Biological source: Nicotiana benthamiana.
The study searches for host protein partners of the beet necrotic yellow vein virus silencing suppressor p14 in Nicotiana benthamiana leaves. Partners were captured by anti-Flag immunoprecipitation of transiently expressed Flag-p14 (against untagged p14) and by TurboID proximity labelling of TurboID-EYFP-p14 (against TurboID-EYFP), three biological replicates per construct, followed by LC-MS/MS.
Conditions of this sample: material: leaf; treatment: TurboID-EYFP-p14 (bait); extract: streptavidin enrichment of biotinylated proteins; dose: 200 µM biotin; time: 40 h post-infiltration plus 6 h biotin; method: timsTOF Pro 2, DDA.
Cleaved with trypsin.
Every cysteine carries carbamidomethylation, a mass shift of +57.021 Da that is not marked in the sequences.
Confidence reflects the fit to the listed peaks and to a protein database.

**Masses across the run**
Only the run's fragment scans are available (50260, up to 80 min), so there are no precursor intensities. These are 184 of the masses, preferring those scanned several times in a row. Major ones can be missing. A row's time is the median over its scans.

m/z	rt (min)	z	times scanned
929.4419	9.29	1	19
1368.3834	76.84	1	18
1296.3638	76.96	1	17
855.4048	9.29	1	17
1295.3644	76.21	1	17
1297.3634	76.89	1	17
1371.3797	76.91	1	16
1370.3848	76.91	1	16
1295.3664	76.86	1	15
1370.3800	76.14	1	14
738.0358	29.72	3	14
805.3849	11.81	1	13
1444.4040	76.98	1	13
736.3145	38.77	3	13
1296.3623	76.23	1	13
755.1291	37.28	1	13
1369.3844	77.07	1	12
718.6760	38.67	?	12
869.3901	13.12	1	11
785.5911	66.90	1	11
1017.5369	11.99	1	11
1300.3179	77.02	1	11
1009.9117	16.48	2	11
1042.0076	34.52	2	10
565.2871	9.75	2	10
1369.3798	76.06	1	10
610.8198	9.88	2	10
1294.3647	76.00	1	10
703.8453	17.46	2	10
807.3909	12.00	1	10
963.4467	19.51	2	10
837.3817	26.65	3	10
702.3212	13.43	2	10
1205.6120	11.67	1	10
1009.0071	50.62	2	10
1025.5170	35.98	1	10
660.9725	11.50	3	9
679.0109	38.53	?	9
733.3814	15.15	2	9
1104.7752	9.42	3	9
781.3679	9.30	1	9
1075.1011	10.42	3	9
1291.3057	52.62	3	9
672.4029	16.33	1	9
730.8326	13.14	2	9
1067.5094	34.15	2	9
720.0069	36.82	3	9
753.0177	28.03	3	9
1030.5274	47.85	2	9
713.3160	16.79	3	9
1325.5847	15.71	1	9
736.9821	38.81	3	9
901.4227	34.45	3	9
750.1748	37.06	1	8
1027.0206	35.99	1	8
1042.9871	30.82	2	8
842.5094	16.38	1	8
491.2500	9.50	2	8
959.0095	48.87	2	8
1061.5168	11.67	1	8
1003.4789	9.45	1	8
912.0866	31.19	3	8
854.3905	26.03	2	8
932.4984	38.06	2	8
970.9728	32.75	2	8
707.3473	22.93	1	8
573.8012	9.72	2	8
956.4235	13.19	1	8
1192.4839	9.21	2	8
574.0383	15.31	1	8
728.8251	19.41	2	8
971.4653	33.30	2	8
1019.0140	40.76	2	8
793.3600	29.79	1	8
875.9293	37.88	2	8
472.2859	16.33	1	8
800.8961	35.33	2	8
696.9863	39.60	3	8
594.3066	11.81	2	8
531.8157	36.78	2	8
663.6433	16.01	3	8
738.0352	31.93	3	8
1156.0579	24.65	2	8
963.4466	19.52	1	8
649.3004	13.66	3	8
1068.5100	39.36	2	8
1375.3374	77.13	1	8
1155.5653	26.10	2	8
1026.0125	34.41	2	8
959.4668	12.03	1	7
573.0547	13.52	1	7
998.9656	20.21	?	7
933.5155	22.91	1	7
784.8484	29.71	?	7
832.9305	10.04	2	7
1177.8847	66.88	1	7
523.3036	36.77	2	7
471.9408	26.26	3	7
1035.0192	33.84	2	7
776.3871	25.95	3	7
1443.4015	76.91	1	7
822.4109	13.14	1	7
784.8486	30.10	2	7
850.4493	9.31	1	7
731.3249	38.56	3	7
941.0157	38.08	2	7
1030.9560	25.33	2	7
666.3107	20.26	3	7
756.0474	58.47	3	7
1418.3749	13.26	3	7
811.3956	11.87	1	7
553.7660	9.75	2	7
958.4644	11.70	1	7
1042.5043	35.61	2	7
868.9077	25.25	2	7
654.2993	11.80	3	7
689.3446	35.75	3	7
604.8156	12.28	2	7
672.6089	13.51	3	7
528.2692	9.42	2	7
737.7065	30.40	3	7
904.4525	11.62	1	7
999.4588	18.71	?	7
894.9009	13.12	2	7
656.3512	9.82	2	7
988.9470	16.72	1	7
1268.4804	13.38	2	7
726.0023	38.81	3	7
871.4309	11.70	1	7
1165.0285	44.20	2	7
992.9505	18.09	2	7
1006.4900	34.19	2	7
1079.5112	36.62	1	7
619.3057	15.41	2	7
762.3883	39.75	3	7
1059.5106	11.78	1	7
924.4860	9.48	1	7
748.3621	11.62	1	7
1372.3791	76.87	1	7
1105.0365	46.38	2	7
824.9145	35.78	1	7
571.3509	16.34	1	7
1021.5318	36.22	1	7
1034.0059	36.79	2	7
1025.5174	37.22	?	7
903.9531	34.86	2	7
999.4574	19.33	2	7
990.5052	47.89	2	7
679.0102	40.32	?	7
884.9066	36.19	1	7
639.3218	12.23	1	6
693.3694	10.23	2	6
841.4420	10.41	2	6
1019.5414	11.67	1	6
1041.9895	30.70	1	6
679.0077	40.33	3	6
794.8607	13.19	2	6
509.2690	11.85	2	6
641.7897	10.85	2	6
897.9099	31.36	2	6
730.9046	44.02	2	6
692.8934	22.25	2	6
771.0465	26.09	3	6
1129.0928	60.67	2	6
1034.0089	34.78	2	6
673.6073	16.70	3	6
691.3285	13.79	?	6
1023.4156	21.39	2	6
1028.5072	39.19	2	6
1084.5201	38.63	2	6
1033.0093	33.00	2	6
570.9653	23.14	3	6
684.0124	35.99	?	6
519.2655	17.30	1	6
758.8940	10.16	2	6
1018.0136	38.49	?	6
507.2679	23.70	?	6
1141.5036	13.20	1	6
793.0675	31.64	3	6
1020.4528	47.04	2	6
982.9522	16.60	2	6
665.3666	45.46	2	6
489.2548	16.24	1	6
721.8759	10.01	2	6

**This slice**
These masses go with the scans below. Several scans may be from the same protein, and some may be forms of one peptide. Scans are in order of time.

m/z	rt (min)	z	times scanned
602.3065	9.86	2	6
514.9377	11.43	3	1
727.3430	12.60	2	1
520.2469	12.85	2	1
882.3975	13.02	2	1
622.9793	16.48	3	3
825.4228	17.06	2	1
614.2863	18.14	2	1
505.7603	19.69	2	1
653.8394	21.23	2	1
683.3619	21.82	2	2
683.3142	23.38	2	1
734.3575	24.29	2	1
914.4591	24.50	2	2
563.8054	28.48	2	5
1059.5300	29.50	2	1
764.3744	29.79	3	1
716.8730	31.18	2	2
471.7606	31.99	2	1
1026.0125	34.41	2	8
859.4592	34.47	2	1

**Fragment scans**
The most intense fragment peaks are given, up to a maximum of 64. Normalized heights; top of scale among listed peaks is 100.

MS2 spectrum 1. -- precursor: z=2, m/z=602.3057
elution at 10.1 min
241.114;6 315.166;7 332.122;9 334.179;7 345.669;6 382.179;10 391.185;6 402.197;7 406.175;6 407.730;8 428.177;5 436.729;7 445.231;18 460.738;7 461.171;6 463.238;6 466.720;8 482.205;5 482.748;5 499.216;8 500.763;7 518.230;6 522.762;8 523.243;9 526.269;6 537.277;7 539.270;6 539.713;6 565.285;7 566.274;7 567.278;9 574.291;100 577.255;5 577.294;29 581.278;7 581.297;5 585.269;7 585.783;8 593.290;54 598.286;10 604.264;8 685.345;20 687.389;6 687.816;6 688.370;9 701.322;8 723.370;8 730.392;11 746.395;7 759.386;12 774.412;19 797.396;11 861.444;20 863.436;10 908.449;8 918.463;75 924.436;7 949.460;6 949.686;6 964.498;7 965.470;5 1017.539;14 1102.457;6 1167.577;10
Assignment: DAVGSSIPQSSR, probability 0.99
From: Glutathione S-transferase T1 isoform X1 (LOC107784129, A0AC58SD99, Nicotiana tabacum)
Fragment matches:
- 574.291: y5
- 918.463: y9
- 593.290: precursor-H2O^2
- 861.444: y8
- 774.412: y7
- 1017.539: y10
- 499.216: b6-H2O
- 924.436: b10-H2O
- 500.763: y10-NH3^2
- 315.166: int AVGS
- 687.389: y6

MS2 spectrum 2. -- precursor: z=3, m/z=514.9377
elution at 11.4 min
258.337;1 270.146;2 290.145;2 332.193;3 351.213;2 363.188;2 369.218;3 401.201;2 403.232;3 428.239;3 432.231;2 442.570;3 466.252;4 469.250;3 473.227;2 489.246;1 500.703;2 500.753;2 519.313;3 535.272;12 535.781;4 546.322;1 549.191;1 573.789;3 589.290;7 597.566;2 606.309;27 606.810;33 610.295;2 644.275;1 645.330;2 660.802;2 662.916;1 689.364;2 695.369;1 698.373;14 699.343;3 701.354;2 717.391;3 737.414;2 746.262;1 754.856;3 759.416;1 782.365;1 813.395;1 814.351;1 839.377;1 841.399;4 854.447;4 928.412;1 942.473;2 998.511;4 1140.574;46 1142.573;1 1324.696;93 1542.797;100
Assignment: FALAAAGSHKEEVGR, probability 0.99
From: Exocyst complex component SEC6 isoform X1 (LOC104230017, A0A1U7X3J8, Nicotiana sylvestris)
Fragment matches:
- 1542.797: precursor
- 1324.696: y13
- 1140.574: y11
- 606.810: b12^2
- 606.309: y12^2
- 698.373: y14^2
- 535.272: y10^2
- 589.290: y5
- 854.447: y7
- 998.511: y9
- 332.193: b3
- 717.391: y6
- 403.232: b4
- 469.250: b10-NH3^2
- 689.364: b8

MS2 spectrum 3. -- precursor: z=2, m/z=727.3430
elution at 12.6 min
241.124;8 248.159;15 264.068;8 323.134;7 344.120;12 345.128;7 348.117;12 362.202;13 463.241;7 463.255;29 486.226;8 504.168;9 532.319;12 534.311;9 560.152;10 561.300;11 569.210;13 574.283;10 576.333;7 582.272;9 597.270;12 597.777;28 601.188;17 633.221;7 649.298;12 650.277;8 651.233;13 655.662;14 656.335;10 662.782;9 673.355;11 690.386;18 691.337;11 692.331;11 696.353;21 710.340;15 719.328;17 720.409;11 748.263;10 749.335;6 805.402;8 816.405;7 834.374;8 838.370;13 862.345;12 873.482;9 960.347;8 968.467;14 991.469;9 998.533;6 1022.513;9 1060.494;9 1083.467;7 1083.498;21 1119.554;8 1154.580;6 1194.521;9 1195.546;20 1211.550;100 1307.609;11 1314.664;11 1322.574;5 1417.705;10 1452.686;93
Assignment: IEQDYDNLTNTK, probability 0.99
From: Universal stress protein MT2085 (LOC107808392, A0A1S4BHQ9, Nicotiana tabacum)
Fragment matches:
- 1211.550: y10
- 463.255: y4
- 1083.498: y9
- 690.386: y6
- 248.159: y2
- 968.467: y8
- 362.202: y3
- 597.270: y10-H2O^2
- 673.355: y6-NH3
- 1194.521: y10-NH3
- 486.226: b4
- 805.402: y7
- 576.333: y5
- 1322.574: y11-H2O

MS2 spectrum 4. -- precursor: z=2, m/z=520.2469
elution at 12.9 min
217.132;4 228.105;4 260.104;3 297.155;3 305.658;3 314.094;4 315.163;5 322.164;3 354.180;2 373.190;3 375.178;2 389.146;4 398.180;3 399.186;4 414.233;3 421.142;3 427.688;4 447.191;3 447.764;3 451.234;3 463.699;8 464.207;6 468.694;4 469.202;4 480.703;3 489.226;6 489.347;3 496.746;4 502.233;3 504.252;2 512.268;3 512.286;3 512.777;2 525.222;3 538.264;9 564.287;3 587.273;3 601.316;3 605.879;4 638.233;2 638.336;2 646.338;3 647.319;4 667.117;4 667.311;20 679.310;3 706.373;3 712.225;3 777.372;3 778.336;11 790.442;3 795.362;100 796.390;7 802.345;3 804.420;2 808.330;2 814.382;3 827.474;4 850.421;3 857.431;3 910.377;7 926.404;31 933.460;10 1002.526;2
Assignment: IMQESEFR, probability 0.99
From: Uncharacterized protein LOC104222840 isoform X1 (LOC104222840, A0A1U7W5I1, Nicotiana sylvestris)
Fragment matches:
- 795.362: y6
- 926.404: y7
- 667.311: y5
- 778.336: y6-NH3
- 538.264: y4
- 463.699: y7^2
- 389.146: int MQE
- 451.234: y3
- 502.233: b4
- 373.190: b3
- 398.180: y6^2
- 260.104: int MQ

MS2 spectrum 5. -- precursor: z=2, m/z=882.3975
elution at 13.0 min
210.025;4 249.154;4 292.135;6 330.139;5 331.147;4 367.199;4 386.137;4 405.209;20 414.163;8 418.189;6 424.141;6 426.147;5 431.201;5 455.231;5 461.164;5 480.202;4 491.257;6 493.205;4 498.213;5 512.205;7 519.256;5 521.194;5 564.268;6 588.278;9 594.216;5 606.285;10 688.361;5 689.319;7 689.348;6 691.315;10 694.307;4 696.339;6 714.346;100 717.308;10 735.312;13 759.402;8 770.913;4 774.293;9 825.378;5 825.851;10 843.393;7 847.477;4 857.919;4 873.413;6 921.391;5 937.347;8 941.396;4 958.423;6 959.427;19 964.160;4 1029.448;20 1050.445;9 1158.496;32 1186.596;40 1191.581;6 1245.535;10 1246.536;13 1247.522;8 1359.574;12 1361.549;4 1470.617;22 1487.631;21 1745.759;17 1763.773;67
Assignment: LYQNSEADEPYSYGK, probability 0.99
From: Uncharacterized protein LOC104222840 isoform X1 (LOC104222840, A0A1U7W5I1, Nicotiana sylvestris)
Fragment matches:
- 714.346: y6
- 1763.773: precursor
- 1158.496: y10
- 1470.617: y13-NH3
- 1487.631: y13
- 1029.448: y9
- 405.209: b3
- 1246.536: y11 M+1
- 735.312: y13-H2O^2
- 1359.574: y12
- 825.851: y14^2
- 1245.535: y11
- 606.285: b5
- 717.308: b6-H2O
- 1050.445: b9
- 588.278: b5-H2O
- 843.393: y7
- 958.423: y8
- 696.339: y6-H2O
- 330.139: int QNS
- 825.378: y7-H2O
- 519.256: b4
- 921.391: b8
- 941.396: y8-NH3
- 367.199: y3
- 493.205: int YQNS

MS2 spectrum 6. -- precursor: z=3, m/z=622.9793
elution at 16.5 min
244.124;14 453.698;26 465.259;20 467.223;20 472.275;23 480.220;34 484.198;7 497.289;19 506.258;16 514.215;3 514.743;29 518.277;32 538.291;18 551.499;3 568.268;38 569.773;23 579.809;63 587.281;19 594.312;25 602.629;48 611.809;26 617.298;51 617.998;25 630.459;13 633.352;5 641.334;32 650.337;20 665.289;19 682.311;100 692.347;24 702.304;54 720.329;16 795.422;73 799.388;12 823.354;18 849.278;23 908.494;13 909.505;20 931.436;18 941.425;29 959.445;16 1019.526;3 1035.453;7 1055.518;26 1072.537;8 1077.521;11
Assignment: DSLRDDKELINTYER, probability 0.99
From: Exocyst complex component SEC6 isoform X1 (LOC104230017, A0A1U7X3J8, Nicotiana sylvestris)
Fragment matches:
- 682.311: y5
- 702.304: b6
- 617.298: precursor-NH3^3
- 568.268: y4
- 480.220: b8^2
- 641.334: b11-H2O^2
- 941.425: b8-H2O
- 1055.518: b9-NH3
- 692.347: b12-NH3^2
- 650.337: b11^2
- 467.223: y3
- 587.281: b5
- 665.289: y5-NH3
- 959.445: b8
- 908.494: y7
- 1072.537: b9
- 1019.526: y8-H2O

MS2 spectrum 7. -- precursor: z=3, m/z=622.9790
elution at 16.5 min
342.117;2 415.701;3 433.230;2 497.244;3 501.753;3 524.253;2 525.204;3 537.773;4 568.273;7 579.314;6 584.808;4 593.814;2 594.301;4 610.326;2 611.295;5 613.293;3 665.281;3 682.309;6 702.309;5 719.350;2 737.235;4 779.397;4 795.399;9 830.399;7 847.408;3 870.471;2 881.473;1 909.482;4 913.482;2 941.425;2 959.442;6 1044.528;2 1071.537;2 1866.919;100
Same precursor as scan 6 and at about the same time. Recurring here: that scan's b6, b8, y4 and y5.
Assignment: DSLRDDKELINTYER, probability 0.90
From: Exocyst complex component SEC6 isoform X1 (LOC104230017, A0A1U7X3J8, Nicotiana sylvestris)
Fragment matches:
- 1866.919: precursor
- 795.399: y6
- 830.399: b7
- 568.273: y4
- 682.309: y5
- 959.442: b8
- 702.309: b6
- 665.281: y5-NH3
- 415.701: b7^2
- 941.425: b8-H2O

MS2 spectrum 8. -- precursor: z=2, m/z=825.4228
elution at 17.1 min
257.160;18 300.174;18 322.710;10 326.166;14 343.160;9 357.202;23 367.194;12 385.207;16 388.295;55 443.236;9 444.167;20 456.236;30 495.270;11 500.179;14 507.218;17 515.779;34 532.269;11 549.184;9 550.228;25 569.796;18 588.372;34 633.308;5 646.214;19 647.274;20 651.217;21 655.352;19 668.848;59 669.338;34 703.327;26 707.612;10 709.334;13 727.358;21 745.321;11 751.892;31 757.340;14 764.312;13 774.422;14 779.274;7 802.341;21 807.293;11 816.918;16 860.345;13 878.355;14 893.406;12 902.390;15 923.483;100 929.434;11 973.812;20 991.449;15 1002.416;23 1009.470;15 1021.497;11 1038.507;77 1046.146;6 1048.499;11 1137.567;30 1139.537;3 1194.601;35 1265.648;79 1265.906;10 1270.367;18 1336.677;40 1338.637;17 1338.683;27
Assignment: EAIAAGVDGYDAEIKK, probability 0.99
From: Protein TIC110, chloroplastic (LOC104236906, A0A1U7XRZ6, Nicotiana sylvestris)
Fragment matches:
- 923.483: y8
- 1265.648: y12
- 1038.507: y9
- 668.848: y13^2
- 388.295: y3
- 1336.677: y13
- 1194.601: y11
- 588.372: y5
- 751.892: y15-H2O^2
- 1137.567: y10
- 727.358: b8
- 385.207: b4
- 816.918: precursor-NH3^2
- 367.194: b4-H2O
- 1021.497: y9-NH3
- 929.434: b10-H2O
- 343.160: int AGVD

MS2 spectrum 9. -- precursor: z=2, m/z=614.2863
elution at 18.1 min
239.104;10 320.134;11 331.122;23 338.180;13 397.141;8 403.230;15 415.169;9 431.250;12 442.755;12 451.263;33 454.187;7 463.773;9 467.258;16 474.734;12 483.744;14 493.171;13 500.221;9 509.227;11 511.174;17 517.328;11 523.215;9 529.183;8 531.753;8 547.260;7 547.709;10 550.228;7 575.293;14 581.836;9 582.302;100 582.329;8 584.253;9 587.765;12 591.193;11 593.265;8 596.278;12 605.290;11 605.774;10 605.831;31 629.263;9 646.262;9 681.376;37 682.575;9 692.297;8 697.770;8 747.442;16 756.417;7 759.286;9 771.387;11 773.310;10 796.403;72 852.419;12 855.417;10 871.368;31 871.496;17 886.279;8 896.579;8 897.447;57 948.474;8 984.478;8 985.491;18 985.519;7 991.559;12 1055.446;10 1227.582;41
Assignment: ENSTDVMLYR, probability 0.99
From: Exocyst complex component SEC6 isoform X1 (LOC104230017, A0A1U7X3J8, Nicotiana sylvestris)
Fragment matches:
- 582.302: y4
- 796.403: y6
- 897.447: y7
- 681.376: y5
- 451.263: y3
- 331.122: b3
- 483.744: y8-H2O^2
- 338.180: y2
- 605.774: precursor-NH3^2
- 646.262: b6
- 759.286: b7-H2O
- 529.183: b5-H2O
- 984.478: y8

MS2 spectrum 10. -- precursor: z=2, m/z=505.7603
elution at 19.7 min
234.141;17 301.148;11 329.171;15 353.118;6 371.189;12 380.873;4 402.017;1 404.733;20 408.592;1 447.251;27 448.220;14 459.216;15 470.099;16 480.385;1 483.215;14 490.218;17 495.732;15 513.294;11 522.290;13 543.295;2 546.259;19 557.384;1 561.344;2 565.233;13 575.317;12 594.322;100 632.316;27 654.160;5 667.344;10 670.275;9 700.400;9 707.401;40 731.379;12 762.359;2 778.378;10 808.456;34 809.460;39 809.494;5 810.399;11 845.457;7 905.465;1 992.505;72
Assignment: SDTIFNVSK, probability 0.99
From: 1-deoxy-D-xylulose-5-phosphate synthase (LOC104240771, A0A1U7Y3Y2, Nicotiana sylvestris)
Fragment matches:
- 594.322: y5
- 707.401: y6
- 808.456: y7
- 447.251: y4
- 404.733: y7^2
- 546.259: b5-H2O
- 234.141: y2
- 301.148: int NVS
- 905.465: y8-H2O

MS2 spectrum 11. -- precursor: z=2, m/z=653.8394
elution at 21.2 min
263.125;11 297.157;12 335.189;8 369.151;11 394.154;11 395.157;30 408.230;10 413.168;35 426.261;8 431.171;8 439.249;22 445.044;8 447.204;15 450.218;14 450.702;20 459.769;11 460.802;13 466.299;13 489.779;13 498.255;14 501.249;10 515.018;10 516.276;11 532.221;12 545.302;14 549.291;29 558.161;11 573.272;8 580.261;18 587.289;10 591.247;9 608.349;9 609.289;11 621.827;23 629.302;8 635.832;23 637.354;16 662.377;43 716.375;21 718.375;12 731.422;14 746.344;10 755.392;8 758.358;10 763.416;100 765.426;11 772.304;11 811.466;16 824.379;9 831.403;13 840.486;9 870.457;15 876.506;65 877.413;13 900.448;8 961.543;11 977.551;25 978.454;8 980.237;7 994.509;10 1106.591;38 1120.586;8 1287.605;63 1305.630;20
Assignment: EAETITLDVTSK, probability 0.99
From: Protein TIC110, chloroplastic (LOC104236906, A0A1U7XRZ6, Nicotiana sylvestris)
Fragment matches:
- 763.416: y7
- 876.506: y8
- 662.377: y6
- 1106.591: y10
- 413.168: b4-H2O
- 549.291: y5
- 977.551: y9
- 335.189: y3
- 431.171: b4

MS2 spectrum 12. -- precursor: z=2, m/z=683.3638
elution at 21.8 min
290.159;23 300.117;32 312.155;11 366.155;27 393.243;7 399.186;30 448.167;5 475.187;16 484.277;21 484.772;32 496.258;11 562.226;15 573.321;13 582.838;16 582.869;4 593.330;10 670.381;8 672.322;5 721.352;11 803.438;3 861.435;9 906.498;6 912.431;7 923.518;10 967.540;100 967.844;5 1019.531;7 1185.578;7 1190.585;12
Assignment: no peptide assigned

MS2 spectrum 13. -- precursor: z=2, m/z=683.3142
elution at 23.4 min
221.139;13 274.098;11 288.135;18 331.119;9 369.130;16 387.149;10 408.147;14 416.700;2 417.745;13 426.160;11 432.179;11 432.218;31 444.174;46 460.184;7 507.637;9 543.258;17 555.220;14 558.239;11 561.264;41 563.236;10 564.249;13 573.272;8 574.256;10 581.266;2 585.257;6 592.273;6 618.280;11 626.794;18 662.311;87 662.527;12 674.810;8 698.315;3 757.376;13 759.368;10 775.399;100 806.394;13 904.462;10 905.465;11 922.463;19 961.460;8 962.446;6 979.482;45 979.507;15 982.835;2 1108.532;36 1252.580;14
Assignment: [Acetyl]-ASGEGFLTEEQR, probability 0.99
From: Programmed cell death protein 4-like (LOC104238429, A0A1U7XJL8, Nicotiana sylvestris)
Fragment matches:
- 775.399: y6
- 662.311: y5
- 444.174: b5
- 979.482: y8
- 561.264: y4
- 1108.532: y9
- 432.218: y3
- 922.463: y7
- 626.794: y11^2
- 543.258: y4-H2O
- 1252.580: y11
- 757.376: y6-H2O
- 426.160: b5-H2O
- 618.280: y11-NH3^2
- 387.149: b4
- 904.462: y7-H2O
- 674.810: precursor-NH3^2
- 961.460: y8-H2O
- 962.446: y8-NH3

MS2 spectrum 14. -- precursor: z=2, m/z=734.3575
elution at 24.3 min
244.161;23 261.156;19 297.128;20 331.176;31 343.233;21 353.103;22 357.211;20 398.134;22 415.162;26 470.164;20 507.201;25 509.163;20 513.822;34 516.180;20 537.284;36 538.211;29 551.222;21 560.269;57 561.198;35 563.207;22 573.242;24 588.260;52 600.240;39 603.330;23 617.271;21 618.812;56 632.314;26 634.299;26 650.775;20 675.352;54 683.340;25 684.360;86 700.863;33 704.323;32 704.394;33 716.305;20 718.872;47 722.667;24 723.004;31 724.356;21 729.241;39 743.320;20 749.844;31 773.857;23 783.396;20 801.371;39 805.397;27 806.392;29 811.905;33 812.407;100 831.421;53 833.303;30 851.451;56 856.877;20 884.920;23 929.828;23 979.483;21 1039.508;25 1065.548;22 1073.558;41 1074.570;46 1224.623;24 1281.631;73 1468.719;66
Assignment: WGGSTQFTVEEVK, probability 0.90
From: Programmed cell death protein 4-like (LOC104238429, A0A1U7XJL8, Nicotiana sylvestris)
Fragment matches:
- 1281.631: y12
- 851.451: y7
- 600.240: b6-NH3
- 704.394: y6
- 632.314: y12-H2O^2
- 1224.623: y11
- 603.330: y5
- 617.271: b6
- 357.211: y3-H2O
Apparently also in the isolation window: QDGNYGESIYGGKFPDEVPK, charge 3, m/z 734.01; its peaks: y3 343.233, y6 684.360, y7 831.421, y10 1073.558

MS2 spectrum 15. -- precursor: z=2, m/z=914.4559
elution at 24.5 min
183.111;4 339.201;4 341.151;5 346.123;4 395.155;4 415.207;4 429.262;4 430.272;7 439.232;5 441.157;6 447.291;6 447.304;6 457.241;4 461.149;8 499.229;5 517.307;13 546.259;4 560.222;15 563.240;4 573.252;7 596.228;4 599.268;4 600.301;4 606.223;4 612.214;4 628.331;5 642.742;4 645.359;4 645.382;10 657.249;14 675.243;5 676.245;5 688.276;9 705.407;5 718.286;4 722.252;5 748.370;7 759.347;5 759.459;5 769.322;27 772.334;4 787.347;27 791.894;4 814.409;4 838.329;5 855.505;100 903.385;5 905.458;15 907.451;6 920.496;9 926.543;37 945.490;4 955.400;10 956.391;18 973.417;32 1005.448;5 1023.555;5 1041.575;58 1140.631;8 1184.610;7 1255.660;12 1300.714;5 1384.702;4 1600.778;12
Assignment: NISEEDVDAPLQSGVVR, probability 0.99
From: a variant or close relative of Uncharacterized protein LOC104222840 isoform X1 (LOC104222840, A0A1U7W5I1, Nicotiana sylvestris)
Fragment matches:
- 855.505: y8
- 1041.575: y10
- 926.543: y9
- 973.417: b9
- 769.322: b7-H2O
- 787.347: b7
- 956.391: b9-NH3
- 905.458: precursor-H2O^2
- 517.307: y5
- 1600.778: y15
- 1255.660: y12
- 955.400: b9-H2O
- 688.276: b6
- 461.149: int SEED
- 1140.631: y11
- 430.272: y4
- 748.370: y14-H2O^2
- 573.252: b5
- 759.347: a7
- 628.331: y12^2
- 1023.555: y10-H2O
- 791.894: y15-H2O^2
- 339.201: int PLQ
- 346.123: int SEE
- 1384.702: y13
- 645.359: y6

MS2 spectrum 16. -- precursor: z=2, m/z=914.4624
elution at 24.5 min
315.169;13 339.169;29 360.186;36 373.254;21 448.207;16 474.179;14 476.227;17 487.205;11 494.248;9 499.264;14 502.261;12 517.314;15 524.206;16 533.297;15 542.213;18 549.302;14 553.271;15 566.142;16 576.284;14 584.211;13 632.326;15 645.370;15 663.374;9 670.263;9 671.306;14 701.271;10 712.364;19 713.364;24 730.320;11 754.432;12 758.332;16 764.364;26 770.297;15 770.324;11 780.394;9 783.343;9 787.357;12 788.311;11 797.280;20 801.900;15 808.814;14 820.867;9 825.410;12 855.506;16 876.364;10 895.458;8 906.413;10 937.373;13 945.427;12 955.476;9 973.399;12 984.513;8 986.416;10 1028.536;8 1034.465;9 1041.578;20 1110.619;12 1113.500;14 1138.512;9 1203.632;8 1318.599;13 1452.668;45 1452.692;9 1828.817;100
Same precursor as scan 15 and at about the same time. Recurring here: scan 15's b7, b9, y5, y6, y8 and y10.
Assignment: NISEEDVDAPLQSGVVR, probability 0.90
From: a variant or close relative of Uncharacterized protein LOC104222840 isoform X1 (LOC104222840, A0A1U7W5I1, Nicotiana sylvestris)
Fragment matches:
- 373.254: y3
- 1041.578: y10
- 855.506: y8
- 517.314: y5
- 645.370: y6
- 315.169: b3
- 787.357: b7
- 973.399: b9
- 945.427: a9
- 770.324: b7-NH3
- 670.263: b6-H2O
Apparently also in the isolation window: TSGMPEICQEYSGTLR, charge 2, m/z 914.91; its peaks: y7 825.410, b8 876.364, y9 1113.500, y12 1452.692

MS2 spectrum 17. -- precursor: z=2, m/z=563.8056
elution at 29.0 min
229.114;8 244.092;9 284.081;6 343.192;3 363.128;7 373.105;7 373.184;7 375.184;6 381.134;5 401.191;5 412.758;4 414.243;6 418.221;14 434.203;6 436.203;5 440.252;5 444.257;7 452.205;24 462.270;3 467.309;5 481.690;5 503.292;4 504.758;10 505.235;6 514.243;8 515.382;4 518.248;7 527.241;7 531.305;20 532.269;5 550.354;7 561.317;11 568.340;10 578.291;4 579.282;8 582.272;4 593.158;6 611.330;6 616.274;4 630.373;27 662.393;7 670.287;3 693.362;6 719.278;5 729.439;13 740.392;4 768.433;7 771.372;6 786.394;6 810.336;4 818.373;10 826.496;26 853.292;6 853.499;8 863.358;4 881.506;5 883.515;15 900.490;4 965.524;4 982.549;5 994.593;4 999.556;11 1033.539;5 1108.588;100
Assignment: QDGPVVLGWR, probability 0.99
From: NADH dehydrogenase [ubiquinone] 1 beta subcomplex subunit 2 (LOC104227161, A0A1U7WTS0, Nicotiana sylvestris)
Fragment matches:
- 630.373: y5
- 826.496: y7
- 531.305: y4
- 883.515: y8
- 418.221: y3
- 729.439: y6
- 244.092: b2
- 579.282: b6-NH3
- 401.191: y3-NH3
- 578.291: b6-H2O

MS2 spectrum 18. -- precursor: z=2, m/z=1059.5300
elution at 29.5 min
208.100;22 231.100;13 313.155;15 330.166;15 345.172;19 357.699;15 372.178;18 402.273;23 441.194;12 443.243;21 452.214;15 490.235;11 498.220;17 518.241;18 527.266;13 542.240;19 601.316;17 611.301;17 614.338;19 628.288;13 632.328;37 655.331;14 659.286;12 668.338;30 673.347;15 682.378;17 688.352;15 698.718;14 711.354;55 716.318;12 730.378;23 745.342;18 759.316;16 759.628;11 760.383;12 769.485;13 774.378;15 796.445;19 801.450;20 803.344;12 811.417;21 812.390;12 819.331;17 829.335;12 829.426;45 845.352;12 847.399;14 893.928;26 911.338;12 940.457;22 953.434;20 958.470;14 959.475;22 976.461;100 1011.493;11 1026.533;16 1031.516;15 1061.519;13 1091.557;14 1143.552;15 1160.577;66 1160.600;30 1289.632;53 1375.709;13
Assignment: SIIEETGVEAIDTQDDGVVK, probability 0.90
From: Polyribonucleotide nucleotidyltransferase 1, chloroplastic isoform X1 (LOC107782252, A0AC58TF95, Nicotiana tabacum)
Fragment matches:
- 976.461: y9
- 1160.577: y11
- 1289.632: y12
- 829.426: b8
- 632.328: y6
- 893.928: y17-H2O^2
- 402.273: y4
- 959.475: y18^2
- 940.457: b9-H2O
- 443.243: b4
- 811.417: b8-H2O
- 372.178: int IEE
- 330.166: int IDT
- 1143.552: y11-NH3
- 673.347: b6
- 655.331: b6-H2O
- 958.470: b9
- 760.383: y7
- 1011.493: b10-H2O

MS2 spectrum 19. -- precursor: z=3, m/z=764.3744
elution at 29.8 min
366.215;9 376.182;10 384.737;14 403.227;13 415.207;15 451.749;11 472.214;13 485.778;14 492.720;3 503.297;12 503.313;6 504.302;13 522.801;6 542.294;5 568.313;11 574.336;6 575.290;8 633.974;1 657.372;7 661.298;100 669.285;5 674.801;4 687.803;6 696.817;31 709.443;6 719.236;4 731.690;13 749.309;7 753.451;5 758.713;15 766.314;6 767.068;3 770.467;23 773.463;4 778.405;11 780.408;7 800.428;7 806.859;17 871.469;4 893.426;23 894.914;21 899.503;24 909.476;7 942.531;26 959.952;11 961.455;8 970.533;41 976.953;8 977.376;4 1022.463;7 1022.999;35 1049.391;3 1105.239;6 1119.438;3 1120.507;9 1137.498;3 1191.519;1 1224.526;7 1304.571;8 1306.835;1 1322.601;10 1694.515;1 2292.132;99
Assignment: VFKQPGIEAPSDEDDFIEVR, probability 0.99
From: Uncharacterized protein LOC104222840 isoform X1 (LOC104222840, A0A1U7W5I1, Nicotiana sylvestris)
Fragment matches:
- 661.298: y11^2
- 970.533: b9
- 1022.999: y18^2
- 696.817: y12^2
- 899.503: b8
- 770.467: b7
- 893.426: y7
- 894.914: y16^2
- 758.713: precursor-NH3^3
- 485.778: b9^2
- 403.227: y3
- 503.297: b4
- 778.405: y6
- 1304.571: y11-NH3
- 657.372: b6
- 1224.526: y10
- 1022.463: y8
- 687.803: y12-H2O^2
- 1137.498: y9

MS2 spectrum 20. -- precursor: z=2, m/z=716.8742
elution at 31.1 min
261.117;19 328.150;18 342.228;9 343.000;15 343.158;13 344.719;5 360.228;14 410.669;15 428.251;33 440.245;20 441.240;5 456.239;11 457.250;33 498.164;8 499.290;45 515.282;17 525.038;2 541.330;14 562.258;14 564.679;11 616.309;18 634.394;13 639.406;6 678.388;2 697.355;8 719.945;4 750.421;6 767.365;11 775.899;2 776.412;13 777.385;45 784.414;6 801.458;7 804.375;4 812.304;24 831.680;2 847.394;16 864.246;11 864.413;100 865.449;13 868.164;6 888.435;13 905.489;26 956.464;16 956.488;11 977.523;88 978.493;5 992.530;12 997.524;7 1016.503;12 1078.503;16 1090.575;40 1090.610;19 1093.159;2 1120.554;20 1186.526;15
Assignment: DAGVILSYDPNLR, probability 0.90
From: fructokinase (LOC104222237, A0A1U7WAR5, Nicotiana sylvestris)
Fragment matches:
- 864.413: y7
- 777.385: y6
- 499.290: y4
- 1090.575: y9
- 847.394: y7-NH3
- 343.158: b4
- 456.239: b5

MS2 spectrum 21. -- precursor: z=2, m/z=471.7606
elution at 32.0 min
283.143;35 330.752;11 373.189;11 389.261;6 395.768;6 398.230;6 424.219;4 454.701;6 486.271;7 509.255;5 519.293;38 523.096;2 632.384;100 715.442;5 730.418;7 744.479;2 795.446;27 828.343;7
Assignment: FYIMQLK, probability 0.90
From: Uncharacterized protein LOC104238121 (LOC104238121, A0A1U7XUW1, Nicotiana sylvestris)
Fragment matches:
- 632.384: y5
- 519.293: y4
- 283.143: a2
- 795.446: y6
- 373.189: int IMQ
- 398.230: y6^2
- 424.219: b3

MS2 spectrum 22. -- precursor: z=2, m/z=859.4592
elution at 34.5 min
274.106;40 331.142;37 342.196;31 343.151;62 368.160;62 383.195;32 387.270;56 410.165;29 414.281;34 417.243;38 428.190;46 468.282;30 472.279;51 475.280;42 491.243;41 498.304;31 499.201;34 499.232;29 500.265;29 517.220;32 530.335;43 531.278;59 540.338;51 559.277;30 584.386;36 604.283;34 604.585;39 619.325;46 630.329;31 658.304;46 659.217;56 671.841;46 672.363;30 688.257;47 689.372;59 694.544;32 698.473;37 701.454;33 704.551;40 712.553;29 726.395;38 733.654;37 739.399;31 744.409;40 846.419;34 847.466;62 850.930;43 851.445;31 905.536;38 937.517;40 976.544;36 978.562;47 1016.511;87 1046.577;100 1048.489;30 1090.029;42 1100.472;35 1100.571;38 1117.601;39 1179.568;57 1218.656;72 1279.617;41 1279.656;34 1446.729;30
Assignment: LISDATAAAGM[Oxidation]GLIELR, probability 0.90
From: Prohibitin (LOC104246654, A0A1U7Y9L8, Nicotiana sylvestris)
Fragment matches:
- 1046.577: y10
- 1218.656: y12
- 847.466: y7
- 472.279: a5
- 530.335: y4
- 1117.601: y11
- 417.243: y3
- 1100.571: y11-NH3
- 672.363: b7
- 500.265: b5

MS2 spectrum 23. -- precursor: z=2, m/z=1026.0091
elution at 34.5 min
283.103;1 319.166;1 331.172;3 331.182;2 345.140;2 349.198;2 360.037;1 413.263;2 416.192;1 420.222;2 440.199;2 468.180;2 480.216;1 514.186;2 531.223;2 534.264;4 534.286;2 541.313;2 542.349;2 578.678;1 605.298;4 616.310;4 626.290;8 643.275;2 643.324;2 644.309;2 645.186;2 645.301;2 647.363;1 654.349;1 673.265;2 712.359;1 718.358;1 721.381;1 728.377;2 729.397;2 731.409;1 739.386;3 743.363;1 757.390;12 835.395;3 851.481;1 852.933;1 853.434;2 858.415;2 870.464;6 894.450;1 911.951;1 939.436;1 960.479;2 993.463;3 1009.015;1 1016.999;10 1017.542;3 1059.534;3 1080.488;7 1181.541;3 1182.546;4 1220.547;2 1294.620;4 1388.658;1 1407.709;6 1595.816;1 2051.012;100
Assignment: no confident match

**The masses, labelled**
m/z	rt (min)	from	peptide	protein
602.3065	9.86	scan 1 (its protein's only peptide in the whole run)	DAVGSSIPQSSR	Glutathione S-transferase T1 isoform X1 (A0AC58SD99) (rests on one peptide)
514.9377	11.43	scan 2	FALAAAGSHKEEVGR	Exocyst complex component SEC6 isoform X1 (A0A1U7X3J8)
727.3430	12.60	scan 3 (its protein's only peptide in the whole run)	IEQDYDNLTNTK	Universal stress protein MT2085 (A0A1S4BHQ9) (rests on one peptide)
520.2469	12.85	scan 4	IMQESEFR	Uncharacterized protein LOC104222840 isoform X1 (A0A1U7W5I1)
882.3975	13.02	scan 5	LYQNSEADEPYSYGK	Uncharacterized protein LOC104222840 isoform X1 (A0A1U7W5I1)
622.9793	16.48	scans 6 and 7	DSLRDDKELINTYER	Exocyst complex component SEC6 isoform X1 (A0A1U7X3J8)
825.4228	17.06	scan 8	EAIAAGVDGYDAEIKK	Protein TIC110, chloroplastic (A0A1U7XRZ6)
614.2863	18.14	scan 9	ENSTDVMLYR	Exocyst complex component SEC6 isoform X1 (A0A1U7X3J8)
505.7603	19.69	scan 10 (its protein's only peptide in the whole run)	SDTIFNVSK	1-deoxy-D-xylulose-5-phosphate synthase (A0A1U7Y3Y2) (rests on one peptide)
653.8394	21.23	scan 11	EAETITLDVTSK	Protein TIC110, chloroplastic (A0A1U7XRZ6)
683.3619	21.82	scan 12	unknown	-
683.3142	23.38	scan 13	[Acetyl]-ASGEGFLTEEQR	Programmed cell death protein 4-like (A0A1U7XJL8)
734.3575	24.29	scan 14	WGGSTQFTVEEVK	Programmed cell death protein 4-like (A0A1U7XJL8)
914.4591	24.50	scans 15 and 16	NISEEDVDAPLQSGVVR	a variant or close relative of Uncharacterized protein LOC104222840 isoform X1 (A0A1U7W5I1)
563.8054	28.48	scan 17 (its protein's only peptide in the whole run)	QDGPVVLGWR	NADH dehydrogenase [ubiquinone] 1 beta subcomplex subunit 2 (A0A1U7WTS0) (rests on one peptide)
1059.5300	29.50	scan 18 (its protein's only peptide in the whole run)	SIIEETGVEAIDTQDDGVVK	Polyribonucleotide nucleotidyltransferase 1, chloroplastic isoform X1 (A0AC58TF95) (rests on one peptide)
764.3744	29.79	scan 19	VFKQPGIEAPSDEDDFIEVR	Uncharacterized protein LOC104222840 isoform X1 (A0A1U7W5I1)
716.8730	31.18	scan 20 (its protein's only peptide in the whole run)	DAGVILSYDPNLR	fructokinase (A0A1U7WAR5) (rests on one peptide)
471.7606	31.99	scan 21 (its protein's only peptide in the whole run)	FYIMQLK	Uncharacterized protein LOC104238121 (A0A1U7XUW1) (rests on one peptide)
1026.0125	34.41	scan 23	unknown	-
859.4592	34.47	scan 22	LISDATAAAGM[Oxidation]GLIELR	Prohibitin (A0A1U7Y9L8)

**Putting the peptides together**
- Scans 2, 6, 7 and 9: 3 peptides of Exocyst complex component SEC6 isoform X1 (LOC104230017, A0A1U7X3J8, Nicotiana sylvestris). These scans cover residues 133-147, 157-171 and 449-458 of its 749 residues.
- Scans 4, 5, 15, 16 and 19: 4 peptides of Uncharacterized protein LOC104222840 isoform X1 (LOC104222840, A0A1U7W5I1, Nicotiana sylvestris) or of its close relatives.
- Scans 8 and 11: 2 peptides of Protein TIC110, chloroplastic (LOC104236906, A0A1U7XRZ6, Nicotiana sylvestris). These scans cover residues 331-342 and 442-457 of its 882 residues.
- Scans 13 and 14: 2 peptides of Programmed cell death protein 4-like (LOC104238429, A0A1U7XJL8, Nicotiana sylvestris). These scans cover residues 2-13 and 285-297 of its 714 residues.